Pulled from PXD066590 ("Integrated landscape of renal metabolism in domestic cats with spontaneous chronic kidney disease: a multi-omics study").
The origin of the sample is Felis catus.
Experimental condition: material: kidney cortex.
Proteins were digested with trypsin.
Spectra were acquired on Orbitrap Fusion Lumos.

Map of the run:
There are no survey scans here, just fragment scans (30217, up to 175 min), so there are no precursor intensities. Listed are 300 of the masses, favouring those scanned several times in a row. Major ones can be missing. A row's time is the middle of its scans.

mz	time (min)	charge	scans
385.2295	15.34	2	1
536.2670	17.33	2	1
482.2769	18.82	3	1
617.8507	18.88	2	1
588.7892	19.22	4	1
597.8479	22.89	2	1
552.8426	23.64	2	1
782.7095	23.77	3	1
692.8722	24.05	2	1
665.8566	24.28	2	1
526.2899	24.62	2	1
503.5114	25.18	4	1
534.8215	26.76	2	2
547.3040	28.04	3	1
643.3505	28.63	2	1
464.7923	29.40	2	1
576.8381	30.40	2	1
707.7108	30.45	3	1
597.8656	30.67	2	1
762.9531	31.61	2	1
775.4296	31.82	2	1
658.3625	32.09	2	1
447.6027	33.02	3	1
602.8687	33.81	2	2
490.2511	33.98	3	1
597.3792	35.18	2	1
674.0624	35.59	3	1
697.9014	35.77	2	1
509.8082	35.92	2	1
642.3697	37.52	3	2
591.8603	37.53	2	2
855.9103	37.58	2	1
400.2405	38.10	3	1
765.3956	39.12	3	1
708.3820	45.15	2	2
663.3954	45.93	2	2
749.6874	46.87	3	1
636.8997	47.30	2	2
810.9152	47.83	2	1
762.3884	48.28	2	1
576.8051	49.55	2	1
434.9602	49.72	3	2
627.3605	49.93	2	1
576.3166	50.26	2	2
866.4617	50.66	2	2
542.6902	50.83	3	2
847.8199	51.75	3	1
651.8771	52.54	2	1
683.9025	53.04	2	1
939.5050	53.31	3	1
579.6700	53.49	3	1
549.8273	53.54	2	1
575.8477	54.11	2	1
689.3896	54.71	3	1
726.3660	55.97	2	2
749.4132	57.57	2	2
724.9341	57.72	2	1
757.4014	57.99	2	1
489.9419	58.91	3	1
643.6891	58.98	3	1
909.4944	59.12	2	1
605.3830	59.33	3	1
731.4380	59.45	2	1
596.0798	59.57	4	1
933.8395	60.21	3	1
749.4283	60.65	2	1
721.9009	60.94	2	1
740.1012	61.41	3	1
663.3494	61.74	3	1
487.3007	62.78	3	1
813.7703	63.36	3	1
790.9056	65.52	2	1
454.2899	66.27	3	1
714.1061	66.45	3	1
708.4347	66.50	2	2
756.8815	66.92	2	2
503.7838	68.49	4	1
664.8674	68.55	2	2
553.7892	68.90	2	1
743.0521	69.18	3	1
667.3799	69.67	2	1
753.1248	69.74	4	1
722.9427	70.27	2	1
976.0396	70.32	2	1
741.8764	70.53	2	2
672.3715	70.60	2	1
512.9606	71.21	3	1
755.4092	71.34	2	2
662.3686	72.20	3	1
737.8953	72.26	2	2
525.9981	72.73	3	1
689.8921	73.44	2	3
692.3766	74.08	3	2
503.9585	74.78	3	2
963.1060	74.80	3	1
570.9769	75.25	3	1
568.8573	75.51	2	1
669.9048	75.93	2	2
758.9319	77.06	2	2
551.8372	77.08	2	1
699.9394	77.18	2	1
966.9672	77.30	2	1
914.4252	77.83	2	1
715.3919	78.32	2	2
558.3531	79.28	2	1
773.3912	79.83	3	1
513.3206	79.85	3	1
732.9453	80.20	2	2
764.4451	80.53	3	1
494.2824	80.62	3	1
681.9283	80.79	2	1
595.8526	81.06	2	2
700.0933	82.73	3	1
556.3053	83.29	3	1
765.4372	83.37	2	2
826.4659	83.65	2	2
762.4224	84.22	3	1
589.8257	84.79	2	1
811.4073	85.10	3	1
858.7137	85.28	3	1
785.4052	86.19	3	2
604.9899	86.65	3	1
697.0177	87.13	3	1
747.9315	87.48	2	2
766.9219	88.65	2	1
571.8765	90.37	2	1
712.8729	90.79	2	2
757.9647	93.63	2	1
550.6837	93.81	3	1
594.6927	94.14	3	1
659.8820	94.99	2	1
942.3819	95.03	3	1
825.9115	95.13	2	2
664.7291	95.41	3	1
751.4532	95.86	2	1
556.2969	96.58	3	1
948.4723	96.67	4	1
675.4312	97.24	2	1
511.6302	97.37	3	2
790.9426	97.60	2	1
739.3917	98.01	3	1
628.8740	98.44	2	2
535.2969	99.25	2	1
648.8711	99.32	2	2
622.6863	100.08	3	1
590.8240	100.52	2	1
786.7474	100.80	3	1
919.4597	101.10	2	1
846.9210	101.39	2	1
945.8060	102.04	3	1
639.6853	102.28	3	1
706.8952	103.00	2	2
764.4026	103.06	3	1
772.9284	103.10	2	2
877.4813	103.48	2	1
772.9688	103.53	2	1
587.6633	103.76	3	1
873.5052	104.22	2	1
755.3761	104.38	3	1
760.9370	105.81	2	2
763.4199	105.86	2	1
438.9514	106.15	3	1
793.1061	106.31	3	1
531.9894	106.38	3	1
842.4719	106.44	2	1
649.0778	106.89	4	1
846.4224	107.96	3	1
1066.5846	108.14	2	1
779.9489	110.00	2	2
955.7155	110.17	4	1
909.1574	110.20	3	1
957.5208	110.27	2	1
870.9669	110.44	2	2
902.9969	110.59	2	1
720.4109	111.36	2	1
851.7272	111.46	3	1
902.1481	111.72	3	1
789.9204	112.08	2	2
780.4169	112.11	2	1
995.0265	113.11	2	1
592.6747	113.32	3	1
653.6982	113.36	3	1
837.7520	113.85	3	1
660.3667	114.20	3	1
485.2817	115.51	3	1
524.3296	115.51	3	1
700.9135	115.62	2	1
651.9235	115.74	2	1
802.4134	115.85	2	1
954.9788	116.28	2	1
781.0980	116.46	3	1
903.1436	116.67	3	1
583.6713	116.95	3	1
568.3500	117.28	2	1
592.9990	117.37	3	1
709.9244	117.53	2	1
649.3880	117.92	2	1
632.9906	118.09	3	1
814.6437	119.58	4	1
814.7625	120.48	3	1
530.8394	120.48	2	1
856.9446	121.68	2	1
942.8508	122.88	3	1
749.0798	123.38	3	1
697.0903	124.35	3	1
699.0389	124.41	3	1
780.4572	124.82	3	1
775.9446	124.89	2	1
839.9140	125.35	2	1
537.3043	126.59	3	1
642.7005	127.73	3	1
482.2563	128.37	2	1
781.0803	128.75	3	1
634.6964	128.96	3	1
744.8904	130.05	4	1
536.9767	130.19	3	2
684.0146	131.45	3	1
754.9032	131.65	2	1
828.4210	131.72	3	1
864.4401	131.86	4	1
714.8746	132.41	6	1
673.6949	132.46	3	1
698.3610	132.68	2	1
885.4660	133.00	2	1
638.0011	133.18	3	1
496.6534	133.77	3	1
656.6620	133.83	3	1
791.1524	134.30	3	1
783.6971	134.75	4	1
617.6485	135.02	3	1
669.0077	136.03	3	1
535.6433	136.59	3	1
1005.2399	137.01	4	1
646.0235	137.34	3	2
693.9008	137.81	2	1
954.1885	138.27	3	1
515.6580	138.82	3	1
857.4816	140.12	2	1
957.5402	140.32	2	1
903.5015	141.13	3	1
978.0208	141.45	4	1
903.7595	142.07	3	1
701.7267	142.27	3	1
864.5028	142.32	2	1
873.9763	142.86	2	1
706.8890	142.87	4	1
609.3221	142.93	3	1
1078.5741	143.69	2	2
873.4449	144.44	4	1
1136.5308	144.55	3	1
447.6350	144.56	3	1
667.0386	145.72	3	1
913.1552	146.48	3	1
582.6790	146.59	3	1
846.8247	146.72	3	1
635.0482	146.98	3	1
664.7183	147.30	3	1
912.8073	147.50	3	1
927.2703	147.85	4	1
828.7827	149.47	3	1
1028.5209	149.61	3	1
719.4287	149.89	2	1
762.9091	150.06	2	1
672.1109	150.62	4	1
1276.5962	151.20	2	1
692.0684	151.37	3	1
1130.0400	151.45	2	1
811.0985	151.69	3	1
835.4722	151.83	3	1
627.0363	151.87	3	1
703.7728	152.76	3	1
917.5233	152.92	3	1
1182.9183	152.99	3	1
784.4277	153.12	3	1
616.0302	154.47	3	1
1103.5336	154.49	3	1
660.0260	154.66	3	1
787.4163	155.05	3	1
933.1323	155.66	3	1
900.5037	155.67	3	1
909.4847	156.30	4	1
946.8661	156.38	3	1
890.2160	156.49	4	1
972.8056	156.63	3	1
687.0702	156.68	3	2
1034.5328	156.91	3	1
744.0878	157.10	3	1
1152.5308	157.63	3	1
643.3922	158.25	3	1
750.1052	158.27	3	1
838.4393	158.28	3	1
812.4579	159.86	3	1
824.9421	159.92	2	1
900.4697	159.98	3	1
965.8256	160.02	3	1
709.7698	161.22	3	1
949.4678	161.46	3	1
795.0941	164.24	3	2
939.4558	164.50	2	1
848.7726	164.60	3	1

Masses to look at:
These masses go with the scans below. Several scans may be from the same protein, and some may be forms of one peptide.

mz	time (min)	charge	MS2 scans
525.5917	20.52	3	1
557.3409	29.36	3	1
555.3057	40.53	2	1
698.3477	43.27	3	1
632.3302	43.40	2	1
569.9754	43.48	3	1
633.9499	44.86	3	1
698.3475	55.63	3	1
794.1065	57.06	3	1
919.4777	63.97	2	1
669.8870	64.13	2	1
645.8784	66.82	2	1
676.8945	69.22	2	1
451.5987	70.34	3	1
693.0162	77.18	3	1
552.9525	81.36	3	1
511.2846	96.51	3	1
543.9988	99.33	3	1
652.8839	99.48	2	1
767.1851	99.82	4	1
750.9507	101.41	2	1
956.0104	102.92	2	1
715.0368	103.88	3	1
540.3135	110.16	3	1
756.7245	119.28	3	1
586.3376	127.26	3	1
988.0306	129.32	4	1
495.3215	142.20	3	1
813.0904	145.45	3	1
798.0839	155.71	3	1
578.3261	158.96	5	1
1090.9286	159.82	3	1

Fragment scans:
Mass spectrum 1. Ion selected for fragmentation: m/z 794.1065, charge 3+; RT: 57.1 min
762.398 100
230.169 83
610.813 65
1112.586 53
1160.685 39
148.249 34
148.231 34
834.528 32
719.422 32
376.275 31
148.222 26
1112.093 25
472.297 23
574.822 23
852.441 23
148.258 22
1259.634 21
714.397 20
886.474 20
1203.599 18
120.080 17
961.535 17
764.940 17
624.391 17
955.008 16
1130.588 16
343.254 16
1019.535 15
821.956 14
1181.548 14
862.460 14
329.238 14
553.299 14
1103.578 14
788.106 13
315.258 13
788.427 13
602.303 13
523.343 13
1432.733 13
Ion assignments: 376.275: y1 +K(+229.16), 523.343: y2 +F, 624.391: y3 +T, 834.528: y5 +PL, 1160.685: y8 +PQT, 764.940: y11++ +PRD, 821.956: y12++ +N, 886.474: y13++ +E, 955.008: y14++ +H, 1019.535: y15++ +E, 343.254: b1 +(+229.16)-L, 472.297: b2 +E, 852.441: b5 +HEN, 553.299: b7++ +PR, 610.813: b8++ +D, 1203.599: b8-NH3, 602.303: b8-NH3++, 315.258: a1, 788.106: parent-H2O+++, 788.427: parent-NH3+++, 120.080: immonium F, 230.169: whole tag
Top candidate: (+229.16)-LEHENPRDPQTPLTFK(+229.16) (99%)
From: Pitrilysin metalloproteinase 1 (PITRM1, A0ABI7Z2T3)

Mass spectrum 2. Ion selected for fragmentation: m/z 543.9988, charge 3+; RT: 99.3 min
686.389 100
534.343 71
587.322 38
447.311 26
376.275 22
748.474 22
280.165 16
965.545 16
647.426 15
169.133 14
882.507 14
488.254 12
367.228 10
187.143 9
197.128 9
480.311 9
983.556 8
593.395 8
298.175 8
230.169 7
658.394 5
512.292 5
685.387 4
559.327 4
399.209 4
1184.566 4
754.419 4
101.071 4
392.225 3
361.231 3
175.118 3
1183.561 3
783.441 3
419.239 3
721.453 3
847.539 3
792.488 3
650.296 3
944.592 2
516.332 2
Ion assignments: 376.275: y1 +K(+229.16), 447.311: y2 +A, 534.343: y3 +S, 647.426: y4 +I, 748.474: y5 +T, 847.539: y6 +V, 944.592: y7 +P, 488.254: b2 +(+229.16)-EE, 587.322: b3 +V, 686.389: b4 +V, 783.441: b5 +P, 882.507: b6 +V, 983.556: b7 +T, 516.332: y3-H2O, 965.545: b7-H2O, 559.327: a3, 658.394: a4, 169.133: int(VP-CO), 197.128: int(VP), 280.165: int(PVT-H2O), 298.175: int(PVT), 230.169: whole tag
Top candidate: (+229.16)-EEVVPVTISAK(+229.16) (99%)
From: Acetyl-CoA acetyltransferase, mitochondrial (ACAT1, A0ABI7XE45)

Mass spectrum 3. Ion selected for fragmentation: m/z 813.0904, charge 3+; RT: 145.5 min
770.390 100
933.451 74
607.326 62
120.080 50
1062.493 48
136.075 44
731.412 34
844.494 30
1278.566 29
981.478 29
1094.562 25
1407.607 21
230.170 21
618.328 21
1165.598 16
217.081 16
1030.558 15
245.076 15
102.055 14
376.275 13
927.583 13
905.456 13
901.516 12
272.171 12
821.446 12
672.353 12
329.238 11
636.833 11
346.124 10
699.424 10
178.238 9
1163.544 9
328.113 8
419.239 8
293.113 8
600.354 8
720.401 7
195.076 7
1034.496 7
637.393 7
Ion assignments: 272.171: y2 +PR, 419.239: y3 +F, 720.401: y6 +ITS, 821.446: y7 +T, 981.478: y8 +C(+57.02), 1094.562: y9 +L, 1165.598: y10 +A, 618.328: b4, 731.412: b5 +L, 844.494: b6 +L, 901.516: b7 +G, 1030.558: b8 +E, 102.055: immonium E, 120.080: immonium F, 230.170: whole tag
Top candidate: (+229.16)-EATSLLGENQALC(+57.02)TITSFPR (99%)
From: Glutamate--cysteine ligase (GCLC, A0ABI7Z9E1)

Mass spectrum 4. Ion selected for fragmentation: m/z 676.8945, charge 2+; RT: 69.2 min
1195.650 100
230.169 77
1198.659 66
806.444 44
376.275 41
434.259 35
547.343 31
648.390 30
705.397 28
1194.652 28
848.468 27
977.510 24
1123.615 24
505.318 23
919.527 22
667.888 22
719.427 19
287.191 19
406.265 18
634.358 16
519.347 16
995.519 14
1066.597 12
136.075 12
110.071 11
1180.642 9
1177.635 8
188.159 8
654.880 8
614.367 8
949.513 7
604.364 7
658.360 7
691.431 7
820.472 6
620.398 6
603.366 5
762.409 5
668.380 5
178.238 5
Ion assignments: 376.275: y1 +K(+229.16), 505.318: y2 +E, 634.358: y3 +E, 705.397: y4 +A, 806.444: y5 +T, 919.527: y6 +L, 1066.597: y7 +F, 287.191: b1 +(+229.16)-G, 434.259: b2 +F, 547.343: b3 +L, 648.390: b4 +T, 719.427: b5 +A, 848.468: b6 +E, 977.510: b7 +E, 406.265: a2, 519.347: a3, 620.398: a4, 691.431: a5, 820.472: a6, 949.513: a7, 667.888: parent-H2O++, 668.380: parent-NH3++, 230.169: whole tag
Top candidate: (+229.16)-GFLTAEEK(+229.16) (99%)
From: Hemoglobin subunit beta-A/B (HBB, P07412) (or a close relative)

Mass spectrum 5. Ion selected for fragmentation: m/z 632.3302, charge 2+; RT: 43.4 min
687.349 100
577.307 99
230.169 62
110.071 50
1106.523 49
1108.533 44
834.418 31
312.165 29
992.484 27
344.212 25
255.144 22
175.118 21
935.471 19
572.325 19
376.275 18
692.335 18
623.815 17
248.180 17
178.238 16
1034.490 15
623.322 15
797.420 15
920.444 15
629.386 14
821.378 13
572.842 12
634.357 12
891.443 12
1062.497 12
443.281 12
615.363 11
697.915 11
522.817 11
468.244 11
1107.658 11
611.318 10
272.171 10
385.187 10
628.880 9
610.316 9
Ion assignments: 175.118: y1 +R, 272.171: y2 +P, 577.307: y5 +FTG, 692.335: y6 +D, 821.378: y7 +E, 920.444: y8 +V, 344.212: b1 +(+229.16)-N, 443.281: b2 +V, 572.325: b3 +E, 687.349: b4 +D, 834.418: b5 +F, 935.471: b6 +T, 992.484: b7 +G, 255.144: y2-NH3, 312.165: y3-NH3, 623.322: parent-H2O++, 623.815: parent-NH3++, 230.169: whole tag
Top candidate: (+229.16)-NVEDFTGPR (99%)
From: Signal peptidase complex subunit 3 (SPCS3, A0ABI7VXF6)

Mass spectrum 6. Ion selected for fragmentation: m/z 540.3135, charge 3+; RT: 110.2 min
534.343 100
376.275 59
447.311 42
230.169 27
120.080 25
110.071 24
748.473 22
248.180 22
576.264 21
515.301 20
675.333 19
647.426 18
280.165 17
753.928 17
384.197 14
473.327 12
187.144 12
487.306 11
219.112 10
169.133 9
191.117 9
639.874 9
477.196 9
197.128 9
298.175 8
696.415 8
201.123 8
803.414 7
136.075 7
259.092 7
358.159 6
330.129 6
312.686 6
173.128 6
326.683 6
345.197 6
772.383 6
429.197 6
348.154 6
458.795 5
Against scan 2, the neutral mass is about 11.06 Da lighter. Recurring here: that scan's y1, y2, y3, y4 and y5. Moved by the same mass: scan 2's b2 to 477.196 (b4 here), b3 to 576.264 (b5 here), b4 to 675.333 (b6 here), b5 to 772.383 (b7 here).
Ion assignments: 376.275: y1 +K(+229.16), 447.311: y2 +A, 534.343: y3 +S, 647.426: y4 +I, 748.473: y5 +T, 219.112: b2 +FA, 348.154: b3 +E, 477.196: b4 +E, 576.264: b5 +V, 675.333: b6 +V, 772.383: b7 +P, 191.117: a2, 169.133: int(VP-CO), 173.128: int(VT-CO), 197.128: int(VP), 201.123: int(VT), 259.092: int(EE), 280.165: int(PVT-H2O), 298.175: int(PVT), 330.129: int(AEE), 358.159: int(EEV), 429.197: int(AEEV), 120.080: immonium F, 230.169: whole tag
Top candidate: FAEEVVPVTISAK(+229.16) (99%)
From: Acetyl-CoA acetyltransferase, mitochondrial (ACAT1, A0ABI7XE45)

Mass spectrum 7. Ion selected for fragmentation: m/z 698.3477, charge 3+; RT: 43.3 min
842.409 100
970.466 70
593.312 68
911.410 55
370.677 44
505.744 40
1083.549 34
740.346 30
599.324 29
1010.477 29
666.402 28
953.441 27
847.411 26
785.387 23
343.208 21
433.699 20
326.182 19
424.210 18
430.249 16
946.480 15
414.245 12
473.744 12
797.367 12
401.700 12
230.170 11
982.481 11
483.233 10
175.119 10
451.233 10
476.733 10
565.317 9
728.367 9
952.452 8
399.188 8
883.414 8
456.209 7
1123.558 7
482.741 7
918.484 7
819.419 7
Ion assignments: 175.119: y1 +R, 343.208: y3 +PA, 414.245: y4 +A, 599.324: y6 +GQ, 728.367: y7 +E, 785.387: y8 +G, 842.409: y9 +G, 970.466: y10 +Q, 1083.549: y11 +L, 430.249: b2 +(+229.16)-EA, 593.312: b3 +Y, 740.346: b4 +M(+15.99), 797.367: b5 +G, 911.410: b6 +N, 1010.477: b7 +V, 1123.558: b8 +L, 326.182: y3-NH3, 952.452: y10-H2O, 953.441: y10-NH3, 476.733: y10-H2O++, 847.411: b6-CH4SO, 946.480: b7-CH4SO, 565.317: a3, 883.414: a6, 982.481: a7, 230.170: whole tag
Top candidate: (+229.16)-EAYM(+15.99)GNVLQGGEGQAPAR (99%)
From: Acetyl-CoA acetyltransferase, mitochondrial (ACAT1, A0ABI7XE45)

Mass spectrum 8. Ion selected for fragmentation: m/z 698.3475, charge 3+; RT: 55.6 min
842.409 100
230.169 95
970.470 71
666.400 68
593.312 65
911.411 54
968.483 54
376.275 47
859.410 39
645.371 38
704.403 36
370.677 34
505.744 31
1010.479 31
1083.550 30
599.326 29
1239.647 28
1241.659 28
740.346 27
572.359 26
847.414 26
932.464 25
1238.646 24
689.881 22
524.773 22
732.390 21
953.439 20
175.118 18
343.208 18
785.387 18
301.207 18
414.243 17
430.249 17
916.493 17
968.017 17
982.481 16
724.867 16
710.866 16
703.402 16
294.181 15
The same precursor as scan 7, but 12 min later. Shared peaks include scan 7's y1, y3, y4, y6, y8, y9, y10 and y11.
Ion assignments: 175.118: y1 +R, 343.208: y3 +PA, 414.243: y4 +A, 599.326: y6 +GQ, 785.387: y8 +GE, 842.409: y9 +G, 970.470: y10 +Q, 1083.550: y11 +L, 430.249: b2 +(+229.16)-EA, 593.312: b3 +Y, 740.346: b4 +M(+15.99), 911.411: b6 +GN, 1010.479: b7 +V, 953.439: y10-NH3, 847.414: b6-CH4SO, 982.481: a7, 230.169: whole tag
Top candidate: (+229.16)-EAYM(+15.99)GNVLQGGEGQAPAR (98%)
From: Acetyl-CoA acetyltransferase, mitochondrial (ACAT1, A0ABI7XE45)

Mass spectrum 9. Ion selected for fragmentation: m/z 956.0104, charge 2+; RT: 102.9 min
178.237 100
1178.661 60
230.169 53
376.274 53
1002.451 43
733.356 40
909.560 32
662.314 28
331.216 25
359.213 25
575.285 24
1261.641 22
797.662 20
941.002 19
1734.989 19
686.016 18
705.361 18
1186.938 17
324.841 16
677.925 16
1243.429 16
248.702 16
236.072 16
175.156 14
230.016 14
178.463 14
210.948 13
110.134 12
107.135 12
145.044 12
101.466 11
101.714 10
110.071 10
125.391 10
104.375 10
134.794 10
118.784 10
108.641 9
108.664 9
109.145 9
Ion assignments: 376.274: y1 +K(+229.16), 909.560: y6, 1178.661: y9 +PGD, 359.213: b1 +(+229.16)-E, 575.285: b3 +SE, 662.314: b4 +S, 733.356: b5 +A, 1002.451: b8 +PGD, 331.216: a1, 705.361: a5, 230.169: whole tag
Top candidate: (+229.16)-ESESAPGDFSLSVK(+229.16) (90%)
From: Growth factor receptor bound protein 2 (GRB2, A0ABI8AK61)

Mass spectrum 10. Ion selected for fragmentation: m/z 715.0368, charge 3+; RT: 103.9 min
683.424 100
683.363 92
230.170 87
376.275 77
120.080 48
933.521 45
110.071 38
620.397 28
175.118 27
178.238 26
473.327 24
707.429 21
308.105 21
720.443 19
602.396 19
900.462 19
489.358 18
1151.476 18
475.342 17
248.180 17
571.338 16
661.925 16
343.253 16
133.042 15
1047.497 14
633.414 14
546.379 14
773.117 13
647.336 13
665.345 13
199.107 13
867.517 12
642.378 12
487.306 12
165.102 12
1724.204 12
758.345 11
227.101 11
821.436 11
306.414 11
Ion assignments: none made
Top candidate: no confident match
Several fragments fit a peptide of similar m/z: (+229.16)-GISC(+57.02)M(+15.99)NTTVPESPFK(+229.16), 3+, precursor 714.70. Ions: 376.275: y1, 487.306: b3, 620.397: y3, 647.336: b4, 707.429: y4, 933.521: y6

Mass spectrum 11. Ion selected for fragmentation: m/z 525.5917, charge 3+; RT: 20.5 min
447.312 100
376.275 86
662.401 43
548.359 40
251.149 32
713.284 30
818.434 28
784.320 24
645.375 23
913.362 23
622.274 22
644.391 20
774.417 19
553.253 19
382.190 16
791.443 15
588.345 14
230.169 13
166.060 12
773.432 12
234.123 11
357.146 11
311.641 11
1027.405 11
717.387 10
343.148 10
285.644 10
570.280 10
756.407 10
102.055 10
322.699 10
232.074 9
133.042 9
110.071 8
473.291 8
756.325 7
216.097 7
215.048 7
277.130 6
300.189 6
Ion assignments: 376.275: y1 +K(+229.16), 447.312: y2 +A, 548.359: y3 +T, 662.401: y4 +N, 791.443: y5 +E, 251.149: b2 +IH, 382.190: b3 +M, 553.253: b5 +GN, 277.130: b5++, 713.284: b6 +C(+57.02), 357.146: b6++, 784.320: b7 +A, 913.362: b8 +E, 1027.405: b9 +N, 644.391: y4-H2O, 645.375: y4-NH3, 322.699: y4-H2O++, 773.432: y5-H2O, 774.417: y5-NH3, 756.325: a7, 216.097: int(NT), 232.074: int(C(+57.02)A), 102.055: immonium E, 110.071: immonium H, 133.042: immonium C(cam), 230.169: whole tag
Top candidate: IHMGNC(+57.02)AENTAK(+229.16) (99%)
From: Acetyl-CoA acetyltransferase, mitochondrial (ACAT1, A0ABI7XE45)

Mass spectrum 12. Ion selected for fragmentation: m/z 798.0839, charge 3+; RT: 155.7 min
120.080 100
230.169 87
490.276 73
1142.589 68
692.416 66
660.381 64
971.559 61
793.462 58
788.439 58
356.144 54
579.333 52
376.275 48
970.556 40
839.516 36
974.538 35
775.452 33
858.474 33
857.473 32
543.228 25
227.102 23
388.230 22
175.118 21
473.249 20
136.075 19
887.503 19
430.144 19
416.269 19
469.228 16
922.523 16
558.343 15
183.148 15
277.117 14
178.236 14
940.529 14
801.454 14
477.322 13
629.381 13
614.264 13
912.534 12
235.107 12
Ion assignments: 175.118: y1 +R, 490.276: y4 +PAF, 660.381: y6 +GL, 788.439: y7 +Q, 887.503: y8 +V, 974.538: y9 +S, 416.269: b2 +(+229.16)-SV, 579.333: b3 +Y, 692.416: b4 +I, 793.462: b5 +T, 940.529: b6 +F, 1142.589: b8 +SD, 473.249: y4-NH3, 775.452: b5-H2O, 922.523: b6-H2O, 912.534: a6, 235.107: int(FS), 277.117: int(FE), 120.080: immonium F, 136.075: immonium Y, 230.169: whole tag
Top candidate: (+229.16)-SVYITFSDFESVQGLPAFR (99%)
From: Scavenger receptor class B member 2 (SCARB2, A0ABI7YPN9)

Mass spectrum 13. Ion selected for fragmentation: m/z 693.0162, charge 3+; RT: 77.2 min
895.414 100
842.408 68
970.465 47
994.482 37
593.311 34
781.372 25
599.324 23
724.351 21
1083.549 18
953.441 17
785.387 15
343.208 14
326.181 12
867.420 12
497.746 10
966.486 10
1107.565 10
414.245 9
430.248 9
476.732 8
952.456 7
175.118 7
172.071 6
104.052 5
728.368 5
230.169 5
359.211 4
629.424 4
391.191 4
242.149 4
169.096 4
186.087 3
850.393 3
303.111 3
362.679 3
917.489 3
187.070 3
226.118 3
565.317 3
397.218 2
Against scan 8, the neutral mass is about 15.99 Da lighter. Shared peaks include scan 8's y1, y3, y4, y6, y8, y9, y10 and y11. Shifted by that mass: scan 8's b4 to 724.351, b6 to 895.414, b7 to 994.482.
Ion assignments: 175.118: y1 +R, 343.208: y3 +PA, 414.245: y4 +A, 599.324: y6 +GQ, 728.368: y7 +E, 785.387: y8 +G, 842.408: y9 +G, 970.465: y10 +Q, 1083.549: y11 +L, 359.211: b1 +(+229.16)-E, 430.248: b2 +A, 593.311: b3 +Y, 724.351: b4 +M, 781.372: b5 +G, 895.414: b6 +N, 994.482: b7 +V, 1107.565: b8 +L, 326.181: y3-NH3, 397.218: y4-NH3, 952.456: y10-H2O, 953.441: y10-NH3, 476.732: y10-H2O++, 565.317: a3, 867.420: a6, 966.486: a7, 169.096: int(AP), 172.071: int(GN), 186.087: int(QG), 187.070: int(GE), 242.149: int(LQ), 303.111: int(MGN), 104.052: immonium M, 230.169: whole tag
Top candidate: (+229.16)-EAYMGNVLQGGEGQAPAR (99%)
From: Acetyl-CoA acetyltransferase, mitochondrial (ACAT1, A0ABI7XE45)

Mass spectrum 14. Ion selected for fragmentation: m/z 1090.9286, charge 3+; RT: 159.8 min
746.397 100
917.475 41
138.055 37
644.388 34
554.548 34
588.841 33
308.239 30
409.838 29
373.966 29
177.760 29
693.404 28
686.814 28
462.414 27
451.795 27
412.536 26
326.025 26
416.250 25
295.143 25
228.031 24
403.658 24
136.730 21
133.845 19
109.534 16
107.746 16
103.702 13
Ion assignments: 416.250: b3++ +(+229.16)-K(+229.16)ED, 588.841: b6++ +ITM, 746.397: b8++ +WE, 917.475: b11++ +VNE, 644.388: y4-CH4SO
Top candidate: (+229.16)-K(+229.16)EDITMWEVNEAFSLVVLANM(+15.99)K(+229.16) (60%); or other (40%)
From: Acetyl-CoA acetyltransferase, mitochondrial (ACAT1, A0ABI7XE45), if the peptide is right

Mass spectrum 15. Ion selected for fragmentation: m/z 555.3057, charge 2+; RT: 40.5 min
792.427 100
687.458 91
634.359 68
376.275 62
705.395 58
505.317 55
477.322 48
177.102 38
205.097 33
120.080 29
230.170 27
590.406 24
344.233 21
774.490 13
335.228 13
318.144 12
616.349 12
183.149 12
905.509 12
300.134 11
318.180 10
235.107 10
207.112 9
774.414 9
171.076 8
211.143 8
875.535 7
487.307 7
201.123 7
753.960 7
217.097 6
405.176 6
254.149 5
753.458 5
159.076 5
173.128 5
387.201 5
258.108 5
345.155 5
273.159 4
Ion assignments: 376.275: y1 +K(+229.16), 505.317: y2 +E, 634.359: y3 +E, 705.395: y4 +A, 792.427: y5 +S, 905.509: y6 +L, 205.097: b2 +GF, 318.180: b3 +L, 487.307: y2-H2O, 616.349: y3-H2O, 774.414: y5-H2O, 387.201: b4-H2O, 177.102: a2, 159.076: int(SA), 173.128: int(LS-CO), 201.123: int(LS), 120.080: immonium F, 230.170: whole tag
Top candidate: GFLSAEEK(+229.16) (99%)
From: a variant or close relative of Hemoglobin subunit beta-A/B (HBB, P07412)

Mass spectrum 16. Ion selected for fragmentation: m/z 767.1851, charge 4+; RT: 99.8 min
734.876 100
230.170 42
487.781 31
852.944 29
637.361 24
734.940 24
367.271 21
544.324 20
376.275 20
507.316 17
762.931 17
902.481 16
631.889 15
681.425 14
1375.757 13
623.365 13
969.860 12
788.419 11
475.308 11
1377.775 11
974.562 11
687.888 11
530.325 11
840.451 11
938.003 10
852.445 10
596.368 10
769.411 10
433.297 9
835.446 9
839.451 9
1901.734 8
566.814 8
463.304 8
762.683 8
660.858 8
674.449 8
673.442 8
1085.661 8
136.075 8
Ion assignments: 376.275: y1 +K(+229.16), 367.271: y2++ +K(+229.16), 475.308: y4++ +TD, 596.368: y6++ +LE, 631.889: y7++ +A, 681.425: y8++ +V, 974.562: b4, 487.781: b4++, 544.324: b5++ +L, 637.361: b6++ +W, 687.888: b7++ +T, 788.419: b9++ +SN, 852.944: b10++ +E, 902.481: b11++ +V, 938.003: b12++ +A, 762.683: parent-H2O++++, 762.931: parent-NH3++++, 230.170: whole tag
Top candidate: (+229.16)-EK(+229.16)EELWTSNEVALETDK(+229.16)K(+229.16) (99%)
From: Family with sequence similarity 114 member A2 (FAM114A2, A0ABI7X1I5)

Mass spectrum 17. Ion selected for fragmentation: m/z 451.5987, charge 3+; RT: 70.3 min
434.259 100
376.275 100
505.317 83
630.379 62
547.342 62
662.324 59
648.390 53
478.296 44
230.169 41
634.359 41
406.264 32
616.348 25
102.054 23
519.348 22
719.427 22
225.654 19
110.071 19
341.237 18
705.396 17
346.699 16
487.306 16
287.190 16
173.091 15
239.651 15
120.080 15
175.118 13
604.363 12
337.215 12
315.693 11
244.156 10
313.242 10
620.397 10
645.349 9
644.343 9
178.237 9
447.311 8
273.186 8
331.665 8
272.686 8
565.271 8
The same neutral mass as scan 4, at another charge. Recurring here: scan 4's b2, b3, b4, b5, y1, y2, y3 and y4.
Ion assignments: 376.275: y1 +K(+229.16), 505.317: y2 +E, 634.359: y3 +E, 705.396: y4 +A, 287.190: b1 +(+229.16)-G, 434.259: b2 +F, 547.342: b3 +L, 648.390: b4 +T, 719.427: b5 +A, 487.306: y2-H2O, 244.156: y2-H2O++, 616.348: y3-H2O, 630.379: b4-H2O, 406.264: a2, 519.348: a3, 620.397: a4, 173.091: int(TA), 102.054: immonium E, 120.080: immonium F, 230.169: whole tag
Top candidate: (+229.16)-GFLTAEEK(+229.16) (99%)
From: Hemoglobin subunit beta-A/B (HBB, P07412) (or a close relative)

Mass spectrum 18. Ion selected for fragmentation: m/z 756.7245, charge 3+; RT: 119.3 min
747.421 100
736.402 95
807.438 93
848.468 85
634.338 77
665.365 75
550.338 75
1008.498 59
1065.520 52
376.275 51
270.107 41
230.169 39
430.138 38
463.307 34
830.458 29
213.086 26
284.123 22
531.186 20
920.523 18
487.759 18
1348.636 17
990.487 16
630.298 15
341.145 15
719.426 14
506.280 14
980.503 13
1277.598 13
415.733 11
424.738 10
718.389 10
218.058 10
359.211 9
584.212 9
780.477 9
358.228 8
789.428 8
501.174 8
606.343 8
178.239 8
Ion assignments: 376.275: y1 +K(+229.16), 463.307: y2 +S, 550.338: y3 +S, 665.365: y4 +D, 736.402: y5 +A, 807.438: y6 +A, 920.523: y7 +L, 359.211: b1 +(+229.16)-E, 506.280: b2 +F, 634.338: b3 +Q, 747.421: b4 +I, 848.468: b5 +T, 1008.498: b6 +C(+57.02), 1065.520: b7 +G, 1277.598: b9 +PD, 1348.636: b10 +A, 718.389: y5-H2O, 789.428: y6-H2O, 830.458: b5-H2O, 990.487: b6-H2O, 606.343: a3, 719.426: a4, 980.503: a6, 213.086: int(PD), 218.058: int(C(+57.02)G), 270.107: int(GPD), 284.123: int(PDA), 341.145: int(GPDA), 430.138: int(C(+57.02)GPD), 230.169: whole tag
Top candidate: (+229.16)-EFQITC(+57.02)GPDALAADSSK(+229.16) (99%)
From: Pitrilysin metalloproteinase 1 (PITRM1, A0ABI7Z2T3)

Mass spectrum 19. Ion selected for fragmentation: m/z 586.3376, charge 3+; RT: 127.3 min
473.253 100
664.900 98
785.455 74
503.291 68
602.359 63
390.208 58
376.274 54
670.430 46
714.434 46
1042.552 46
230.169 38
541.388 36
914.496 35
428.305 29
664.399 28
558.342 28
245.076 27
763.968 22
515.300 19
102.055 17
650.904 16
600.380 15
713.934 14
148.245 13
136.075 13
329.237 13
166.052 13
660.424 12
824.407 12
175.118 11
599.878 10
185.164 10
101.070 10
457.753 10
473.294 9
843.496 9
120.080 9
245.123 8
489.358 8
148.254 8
Ion assignments: 175.118: y1 +R, 390.208: y4 +GAS, 503.291: y5 +L, 602.359: y6 +V, 843.496: y8 +QL, 329.237: b1 +(+229.16)-V, 428.305: b2 +V, 541.388: b3 +I, 670.430: b4 +E, 785.455: b5 +D, 914.496: b6 +E, 1042.552: b7 +Q, 245.123: y2-NH3, 245.076: int(ED), 101.070: immonium Q, 102.055: immonium E, 230.169: whole tag
Top candidate: (+229.16)-VVIEDEQLVLGASR (99%)
From: Toll-like receptor 9 (TWF2, A0ABI8A3K9)

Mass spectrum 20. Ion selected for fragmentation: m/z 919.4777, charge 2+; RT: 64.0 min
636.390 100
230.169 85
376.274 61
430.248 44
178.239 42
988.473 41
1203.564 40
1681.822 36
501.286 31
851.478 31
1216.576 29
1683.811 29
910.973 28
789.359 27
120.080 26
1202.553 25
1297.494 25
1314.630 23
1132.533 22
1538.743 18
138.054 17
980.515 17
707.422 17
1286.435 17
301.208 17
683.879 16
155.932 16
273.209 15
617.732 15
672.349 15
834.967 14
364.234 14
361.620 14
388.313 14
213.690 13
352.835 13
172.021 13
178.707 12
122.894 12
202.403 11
Ion assignments: 376.274: y1 +K(+229.16), 636.390: y3 +PY, 707.422: y4 +A, 851.478: y6 +GS, 980.515: y7 +E, 301.208: b1 +(+229.16)-A, 430.248: b2 +E, 501.286: b3 +A, 672.349: b6 +GGG, 1202.553: b11, 273.209: a1, 910.973: parent-NH3++, 230.169: whole tag
Top candidate: (+229.16)-AEAGGGWEGSAPYK(+229.16) (99%)
From: GRAM domain-containing protein (WBP2NL, A0ABI8AF01)

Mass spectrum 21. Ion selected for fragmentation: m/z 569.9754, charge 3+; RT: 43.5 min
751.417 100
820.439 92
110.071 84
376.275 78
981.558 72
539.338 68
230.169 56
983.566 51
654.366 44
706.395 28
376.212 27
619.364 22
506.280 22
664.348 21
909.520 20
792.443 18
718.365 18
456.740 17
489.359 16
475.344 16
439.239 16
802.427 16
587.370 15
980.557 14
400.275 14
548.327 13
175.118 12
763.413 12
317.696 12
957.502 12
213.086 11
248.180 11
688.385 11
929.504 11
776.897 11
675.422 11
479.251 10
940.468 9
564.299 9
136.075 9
Ion assignments: 376.275: y1 +K(+229.16), 539.338: y2 +Y, 654.366: y3 +D, 751.417: y4 +P, 376.212: y4++, 506.280: b2 +(+229.16)-EF, 619.364: b3 +I, 706.395: b4 +S, 820.439: b5 +N, 957.502: b6 +H, 479.251: b6++, 688.385: b4-H2O, 802.427: b5-H2O, 940.468: b6-NH3, 792.443: a5, 929.504: a6, 564.299: parent-NH3+++, 213.086: int(PD), 110.071: immonium H, 136.075: immonium Y, 230.169: whole tag
Top candidate: (+229.16)-EFISNHPDYK(+229.16) (99%)
From: Glutamate--cysteine ligase (GCLC, A0ABI7Z9E1)

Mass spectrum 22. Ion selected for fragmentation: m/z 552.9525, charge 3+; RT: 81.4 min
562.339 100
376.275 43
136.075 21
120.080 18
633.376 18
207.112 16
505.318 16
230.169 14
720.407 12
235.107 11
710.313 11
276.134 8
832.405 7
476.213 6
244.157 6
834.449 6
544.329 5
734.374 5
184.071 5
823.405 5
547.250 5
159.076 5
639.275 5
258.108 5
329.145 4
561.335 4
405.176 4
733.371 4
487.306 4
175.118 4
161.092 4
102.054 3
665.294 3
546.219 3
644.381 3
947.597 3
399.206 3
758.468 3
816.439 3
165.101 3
Ion assignments: 376.275: y1 +K(+229.16), 505.318: y2 +E, 562.339: y3 +G, 633.376: y4 +A, 720.407: y5 +S, 834.449: y6 +N, 235.107: b2 +YA, 639.275: b5 +FQE, 710.313: b6 +A, 487.306: y2-H2O, 244.157: y2-H2O++, 544.329: y3-H2O, 816.439: y6-H2O, 207.112: a2, 159.076: int(SA), 258.108: int(QE), 276.134: int(FQ), 329.145: int(QEA), 405.176: int(FQE), 476.213: int(AFQE), 102.054: immonium E, 120.080: immonium F, 136.075: immonium Y, 230.169: whole tag
Top candidate: YAFQEALNSAGEK(+229.16) (99%)
From: Thioredoxin domain-containing protein (A0ABI7Z5B6)

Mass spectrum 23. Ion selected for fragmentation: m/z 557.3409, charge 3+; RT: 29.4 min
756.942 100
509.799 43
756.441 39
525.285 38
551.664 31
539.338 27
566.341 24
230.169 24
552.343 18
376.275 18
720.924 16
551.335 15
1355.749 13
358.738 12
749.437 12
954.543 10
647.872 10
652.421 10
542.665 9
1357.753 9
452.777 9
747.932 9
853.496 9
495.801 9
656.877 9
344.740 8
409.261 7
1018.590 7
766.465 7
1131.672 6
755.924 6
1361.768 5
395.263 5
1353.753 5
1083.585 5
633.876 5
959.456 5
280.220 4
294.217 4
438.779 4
Ion assignments: 376.275: y1 +K(+229.16), 539.338: y2 +Y, 652.421: y3 +L, 766.465: y4 +N, 853.496: y5 +S, 954.543: y6 +T, 1083.585: y7 +E, 294.217: b1++ +(+229.16)-K(+229.16), 358.738: b2++ +E, 409.261: b3++ +T, 452.777: b4++ +S, 1018.590: b5 +N, 509.799: b5++, 1131.672: b6 +L, 566.341: b6++, 647.872: b7++ +Y, 749.437: y4-NH3, 551.335: parent-H2O+++, 551.664: parent-NH3+++, 230.169: whole tag
Top candidate: (+229.16)-K(+229.16)ETSNLYK(+229.16) (99%)
From: NIPSNAP domain-containing protein (NIPSNAP1, A0ABI7ZCK1)

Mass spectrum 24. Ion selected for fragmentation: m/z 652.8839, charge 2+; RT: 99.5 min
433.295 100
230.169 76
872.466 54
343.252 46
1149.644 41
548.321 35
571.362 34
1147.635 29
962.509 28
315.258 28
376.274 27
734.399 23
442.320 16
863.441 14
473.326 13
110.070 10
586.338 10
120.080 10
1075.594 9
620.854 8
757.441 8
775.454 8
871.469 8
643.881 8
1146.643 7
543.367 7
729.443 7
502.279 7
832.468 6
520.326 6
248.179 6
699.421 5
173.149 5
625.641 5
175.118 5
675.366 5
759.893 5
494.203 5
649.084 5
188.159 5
Ion assignments: 376.274: y1 +K(+229.16), 433.295: y2 +G, 548.321: y3 +N(+0.98), 734.399: y4 +W, 863.441: y5 +E, 962.509: y6 +V, 343.252: b1 +(+229.16)-I, 442.320: b2 +V, 571.362: b3 +E, 757.441: b4 +W, 872.466: b5 +N(+0.98), 315.258: a1, 543.367: a3, 729.443: a4, 643.881: parent-H2O++, 230.169: whole tag
Top candidate: (+229.16)-IVEWN(+0.98)GK(+229.16) (99%)
From: Scavenger receptor class B member 2 (SCARB2, A0ABI7YPN9)

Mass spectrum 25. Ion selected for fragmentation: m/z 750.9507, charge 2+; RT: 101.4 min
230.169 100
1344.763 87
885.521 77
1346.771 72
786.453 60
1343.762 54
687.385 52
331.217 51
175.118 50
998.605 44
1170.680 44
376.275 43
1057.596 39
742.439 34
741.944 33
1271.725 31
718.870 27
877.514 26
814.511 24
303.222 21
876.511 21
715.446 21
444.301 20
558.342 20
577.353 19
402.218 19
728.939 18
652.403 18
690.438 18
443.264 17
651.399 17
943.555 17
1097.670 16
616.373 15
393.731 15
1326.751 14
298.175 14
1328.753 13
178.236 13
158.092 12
Ion assignments: 175.118: y1 +R, 616.373: y6, 715.446: y7 +V, 814.511: y8 +V, 943.555: y9 +E, 1057.596: y10 +N, 1170.680: y11 +L, 331.217: b1 +(+229.16)-T, 444.301: b2 +L, 558.342: b3 +N, 687.385: b4 +E, 786.453: b5 +V, 885.521: b6 +V, 998.605: b7 +I, 1097.670: b8 +V, 158.092: y1-NH3, 303.222: a1, 741.944: parent-H2O++, 742.439: parent-NH3++, 230.169: whole tag
Top candidate: (+229.16)-TLNEVVIVSAAR (99%)
From: Acetyl-CoA acetyltransferase, mitochondrial (ACAT1, A0ABI7XE45)

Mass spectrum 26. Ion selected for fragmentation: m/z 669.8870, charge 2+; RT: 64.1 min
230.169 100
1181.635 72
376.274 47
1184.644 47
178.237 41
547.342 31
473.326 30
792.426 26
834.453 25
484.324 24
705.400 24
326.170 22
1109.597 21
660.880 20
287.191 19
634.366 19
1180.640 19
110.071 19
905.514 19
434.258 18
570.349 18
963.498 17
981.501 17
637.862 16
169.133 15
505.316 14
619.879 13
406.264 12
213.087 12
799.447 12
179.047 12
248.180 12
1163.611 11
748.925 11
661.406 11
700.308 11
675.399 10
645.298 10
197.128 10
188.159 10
Against scan 15, the neutral mass is about 229.16 Da heavier. Recurring here: scan 15's y1, y2, y5 and y6. Moved by the same mass: scan 15's b2 to 434.258, b3 to 547.342.
Ion assignments: 376.274: y1 +K(+229.16), 505.316: y2 +E, 792.426: y5 +SAE, 905.514: y6 +L, 287.191: b1 +(+229.16)-G, 434.258: b2 +F, 547.342: b3 +L, 834.453: b6 +SAE, 963.498: b7 +E, 406.264: a2, 660.880: parent-H2O++, 230.169: whole tag
Top candidate: (+229.16)-GFLSAEEK(+229.16) (99%)
From: a variant or close relative of Hemoglobin subunit beta-A/B (HBB, P07412)

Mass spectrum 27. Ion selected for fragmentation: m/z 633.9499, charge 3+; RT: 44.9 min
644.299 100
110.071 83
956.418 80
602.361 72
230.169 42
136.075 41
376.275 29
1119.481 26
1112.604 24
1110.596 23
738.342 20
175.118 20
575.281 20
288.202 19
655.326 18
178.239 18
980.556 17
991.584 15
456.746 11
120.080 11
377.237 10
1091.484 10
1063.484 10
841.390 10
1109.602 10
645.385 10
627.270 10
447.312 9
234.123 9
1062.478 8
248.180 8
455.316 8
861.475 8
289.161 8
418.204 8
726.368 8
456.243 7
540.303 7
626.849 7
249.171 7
Ion assignments: 175.118: y1 +R, 289.161: y2 +N, 418.204: y3 +E, 644.299: y5 +PE, 377.237: b1 +(+229.16)-F, 540.303: b2 +Y, 655.326: b3 +D, 726.368: b4 +A, 841.390: b5 +D, 956.418: b6 +D, 1119.481: b7 +Y, 627.270: y5-NH3, 1091.484: a7, 110.071: immonium H, 120.080: immonium F, 136.075: immonium Y, 230.169: whole tag
Top candidate: (+229.16)-FYDADDYHPEENR (99%)
From: Gluconokinase (IDNK, A0ABI7WJH9)

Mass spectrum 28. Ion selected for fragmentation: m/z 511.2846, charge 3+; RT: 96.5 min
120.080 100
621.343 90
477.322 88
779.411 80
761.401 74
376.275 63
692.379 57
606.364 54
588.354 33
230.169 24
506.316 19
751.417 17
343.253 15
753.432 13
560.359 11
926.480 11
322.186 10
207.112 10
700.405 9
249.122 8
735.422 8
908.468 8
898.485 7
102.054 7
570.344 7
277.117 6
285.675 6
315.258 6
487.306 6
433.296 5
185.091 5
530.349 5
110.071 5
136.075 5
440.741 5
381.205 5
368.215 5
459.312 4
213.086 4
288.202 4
Ion assignments: 376.275: y1 +K(+229.16), 477.322: y2 +T, 343.253: b1 +(+229.16)-I, 506.316: b2 +Y, 621.343: b3 +D, 692.379: b4 +A, 459.312: y2-H2O, 315.258: a1, 249.122: int(TF), 120.080: immonium F, 136.075: immonium Y, 230.169: whole tag
Top candidate: (+229.16)-IYDADTFTK(+229.16) (99%)
From: EF-hand domain-containing family member C2 (EFHC2, A0ABI7VU74)

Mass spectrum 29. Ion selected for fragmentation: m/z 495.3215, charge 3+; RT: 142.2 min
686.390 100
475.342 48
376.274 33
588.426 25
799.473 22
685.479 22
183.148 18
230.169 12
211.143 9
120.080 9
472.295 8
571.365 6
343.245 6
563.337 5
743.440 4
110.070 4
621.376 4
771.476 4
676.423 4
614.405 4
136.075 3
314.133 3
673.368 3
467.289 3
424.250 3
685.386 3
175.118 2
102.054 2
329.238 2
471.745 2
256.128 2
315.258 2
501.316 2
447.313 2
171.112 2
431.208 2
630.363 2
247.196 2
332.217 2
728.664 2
Ion assignments: 376.274: y1 +K(+229.16), 475.342: y2 +V, 588.426: y3 +L, 685.479: y4 +P, 343.245: y4++, 472.295: b2 +(+229.16)-LE, 571.365: b3 +V, 686.390: b4 +D, 799.473: b5 +I, 315.258: a1, 771.476: a5, 183.148: int(IP-CO), 211.143: int(IP), 102.054: immonium E, 230.169: whole tag
Top candidate: (+229.16)-LEVDIPLVK(+229.16) (99%)
From: Eukaryotic translation initiation factor 4 gamma 2 (EIF4G2, A0ABI7YNH9)

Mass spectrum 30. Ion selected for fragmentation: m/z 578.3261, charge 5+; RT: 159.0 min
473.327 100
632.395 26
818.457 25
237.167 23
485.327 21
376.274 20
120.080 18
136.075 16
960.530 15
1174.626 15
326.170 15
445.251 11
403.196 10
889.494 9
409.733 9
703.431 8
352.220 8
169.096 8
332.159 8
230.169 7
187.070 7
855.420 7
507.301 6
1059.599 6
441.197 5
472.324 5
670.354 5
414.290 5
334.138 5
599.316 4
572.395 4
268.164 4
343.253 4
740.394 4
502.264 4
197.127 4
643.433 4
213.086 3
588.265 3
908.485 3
Ion assignments: 376.274: y1 +K(+229.16), 473.327: y2 +P, 237.167: y2++, 572.395: y3 +V, 643.433: y4 +A, 343.253: b1 +(+229.16)-I, 414.290: b2 +A, 485.327: b3 +A, 632.395: b4 +F, 703.431: b5 +A, 818.457: b6 +D, 889.494: b7 +A, 960.530: b8 +A, 1059.599: b9 +V, 1174.626: b10 +D, 169.096: int(AP), 187.070: int(AD), 197.127: int(PV), 213.086: int(DP), 268.164: int(PVA), 326.170: int(DPI), 332.159: int(PAY), 334.138: int(FAD), 403.196: int(APAY), 441.197: int(DPID), 502.264: int(PAYAV), 599.316: int(PVAPAY), 120.080: immonium F, 136.075: immonium Y, 230.169: whole tag
Top candidate: (+229.16)-IAAFADAAVDPIDFPVAPAYAVPK(+229.16) (99%)
From: Acetyl-CoA acetyltransferase, mitochondrial (ACAT1, A0ABI7XE45)

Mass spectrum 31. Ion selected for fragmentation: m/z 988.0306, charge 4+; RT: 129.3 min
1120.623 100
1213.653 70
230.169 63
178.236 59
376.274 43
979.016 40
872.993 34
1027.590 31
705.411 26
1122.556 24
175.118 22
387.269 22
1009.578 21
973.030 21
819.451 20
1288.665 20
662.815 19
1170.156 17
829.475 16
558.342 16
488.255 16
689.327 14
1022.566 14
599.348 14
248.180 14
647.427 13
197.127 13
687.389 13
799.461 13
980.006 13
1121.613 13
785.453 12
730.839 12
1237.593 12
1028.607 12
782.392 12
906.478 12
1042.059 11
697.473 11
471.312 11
Ion assignments: 376.274: y1 +K(+229.16), 1213.653: y9, 829.475: y11++ +SK(+229.16), 872.993: y12++ +S, 973.030: y14++ +AE, 1022.566: y15++ +V, 1120.623: y17++ +PV, 1170.156: y18++ +V, 471.312: b2 +(+229.16)-LQ, 558.342: b3 +S, 705.411: b4 +F, 819.451: b5 +N, 906.478: b6 +S, 1122.556: b8 +SE, 1237.593: b9 +D, 197.127: int(VP), 230.169: whole tag
Top candidate: (+229.16)-LQSFNSSEDSATLVPVVAESSK(+229.16)PPETVAQDK(+229.16) with an M+1 precursor (99%)
From: Family with sequence similarity 169 member A (FAM169A, A0ABI7ZV73)

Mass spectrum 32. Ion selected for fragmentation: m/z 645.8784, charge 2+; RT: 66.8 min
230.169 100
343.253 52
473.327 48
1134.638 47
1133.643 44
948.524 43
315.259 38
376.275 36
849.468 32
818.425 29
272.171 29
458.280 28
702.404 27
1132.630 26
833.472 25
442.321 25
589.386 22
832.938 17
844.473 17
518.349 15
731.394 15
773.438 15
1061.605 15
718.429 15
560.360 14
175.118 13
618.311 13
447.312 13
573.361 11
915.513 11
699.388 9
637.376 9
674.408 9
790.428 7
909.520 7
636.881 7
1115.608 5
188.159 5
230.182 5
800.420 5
Ion assignments: 376.275: y1 +K(+229.16), 473.327: y2 +P, 560.360: y3 +S, 833.472: y5 +C(+57.02)L, 343.253: b1 +(+229.16)-I, 458.280: b2 +D, 618.311: b3 +C(+57.02), 731.394: b4 +L, 818.425: b5 +S, 800.420: b5-H2O, 315.259: a1, 790.428: a5, 230.169: whole tag
Top candidate: (+229.16)-IDC(+57.02)LSPK(+229.16) (99%)
From: Pitrilysin metalloproteinase 1 (PITRM1, A0ABI7Z2T3)
Apparently also in the isolation window: (+229.16)-IVMEAAAK(+229.16), 2+, precursor 645.90. Ions: 442.321: b2, 447.312: y2, 518.349: y3, 573.361: b3, 589.386: y4, 702.404: b4, 718.429: y5, 773.438: b5, 844.473: b6, 849.468: y6, 915.513: b7

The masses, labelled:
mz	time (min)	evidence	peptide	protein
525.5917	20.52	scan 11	IHMGNC(+57.02)AENTAK(+229.16)	ACAT1
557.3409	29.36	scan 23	(+229.16)-K(+229.16)ETSNLYK(+229.16)	NIPSNAP1
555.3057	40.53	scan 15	GFLSAEEK(+229.16)	a variant or close relative of HBB
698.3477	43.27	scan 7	(+229.16)-EAYM(+15.99)GNVLQGGEGQAPAR	ACAT1
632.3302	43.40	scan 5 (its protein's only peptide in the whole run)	(+229.16)-NVEDFTGPR	SPCS3 (rests on one peptide)
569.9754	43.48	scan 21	(+229.16)-EFISNHPDYK(+229.16)	GCLC
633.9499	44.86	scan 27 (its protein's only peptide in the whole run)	(+229.16)-FYDADDYHPEENR	IDNK (rests on one peptide)
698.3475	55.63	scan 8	(+229.16)-EAYM(+15.99)GNVLQGGEGQAPAR	ACAT1
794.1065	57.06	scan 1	(+229.16)-LEHENPRDPQTPLTFK(+229.16)	PITRM1
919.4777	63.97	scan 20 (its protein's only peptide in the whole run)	(+229.16)-AEAGGGWEGSAPYK(+229.16)	WBP2NL (rests on one peptide)
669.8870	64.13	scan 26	(+229.16)-GFLSAEEK(+229.16)	a variant or close relative of HBB
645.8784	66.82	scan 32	(+229.16)-IDC(+57.02)LSPK(+229.16)	PITRM1
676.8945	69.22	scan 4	(+229.16)-GFLTAEEK(+229.16)	HBB (or a close relative)
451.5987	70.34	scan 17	(+229.16)-GFLTAEEK(+229.16)	HBB (or a close relative)
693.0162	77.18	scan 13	(+229.16)-EAYMGNVLQGGEGQAPAR	ACAT1
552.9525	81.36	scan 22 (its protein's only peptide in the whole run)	YAFQEALNSAGEK(+229.16)	Thioredoxin domain-containing protein (A0ABI7Z5B6) (rests on one peptide)
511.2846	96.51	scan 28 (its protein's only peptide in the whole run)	(+229.16)-IYDADTFTK(+229.16)	EFHC2 (rests on one peptide)
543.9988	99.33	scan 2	(+229.16)-EEVVPVTISAK(+229.16)	ACAT1
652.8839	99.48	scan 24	(+229.16)-IVEWN(+0.98)GK(+229.16)	SCARB2
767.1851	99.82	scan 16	(+229.16)-EK(+229.16)EELWTSNEVALETDK(+229.16)K(+229.16)	FAM114A2
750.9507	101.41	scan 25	(+229.16)-TLNEVVIVSAAR	ACAT1
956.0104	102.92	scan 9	(+229.16)-ESESAPGDFSLSVK(+229.16)	GRB2
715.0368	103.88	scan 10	not assigned	-
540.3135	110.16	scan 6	FAEEVVPVTISAK(+229.16)	ACAT1
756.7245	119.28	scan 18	(+229.16)-EFQITC(+57.02)GPDALAADSSK(+229.16)	PITRM1
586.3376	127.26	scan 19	(+229.16)-VVIEDEQLVLGASR	TWF2
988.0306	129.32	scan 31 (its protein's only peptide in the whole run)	(+229.16)-LQSFNSSEDSATLVPVVAESSK(+229.16)PPETVAQDK(+229.16) with an M+1 precursor	FAM169A (rests on one peptide)
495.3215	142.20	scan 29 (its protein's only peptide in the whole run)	(+229.16)-LEVDIPLVK(+229.16)	EIF4G2 (rests on one peptide)
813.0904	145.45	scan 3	(+229.16)-EATSLLGENQALC(+57.02)TITSFPR	GCLC
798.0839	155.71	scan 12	(+229.16)-SVYITFSDFESVQGLPAFR	SCARB2
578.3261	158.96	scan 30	(+229.16)-IAAFADAAVDPIDFPVAPAYAVPK(+229.16)	ACAT1
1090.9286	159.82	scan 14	(+229.16)-K(+229.16)EDITMWEVNEAFSLVVLANM(+15.99)K(+229.16) (uncertain)	ACAT1, if the peptide is right

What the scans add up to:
- Scans 1, 18 and 32: 3 peptides of Pitrilysin metalloproteinase 1 (PITRM1, A0ABI7Z2T3). These scans cover residues 184-199, 308-324 and 526-532 of its 1036 residues.
- Scans 2, 6, 7, 8, 11, 13, 25 and 30: 6 peptides of Acetyl-CoA acetyltransferase, mitochondrial (ACAT1, A0ABI7XE45). These scans cover residues 38-49, 88-105, 191-202, 231-243 and 312-335 of its 427 residues. Scan 14 may belong here too.
- Scans 3 and 21: 2 peptides of Glutamate--cysteine ligase (GCLC, A0ABI7Z9E1). These scans cover residues 109-128 and 558-567 of its 616 residues.
- Scans 4, 15, 17 and 26: 2 peptides of Hemoglobin subunit beta-A/B (HBB, P07412) or of its close relatives.
- Scans 12 and 24: 2 peptides of Scavenger receptor class B member 2 (SCARB2, A0ABI7YPN9). These scans cover residues 228-234 and 276-294 of its 478 residues.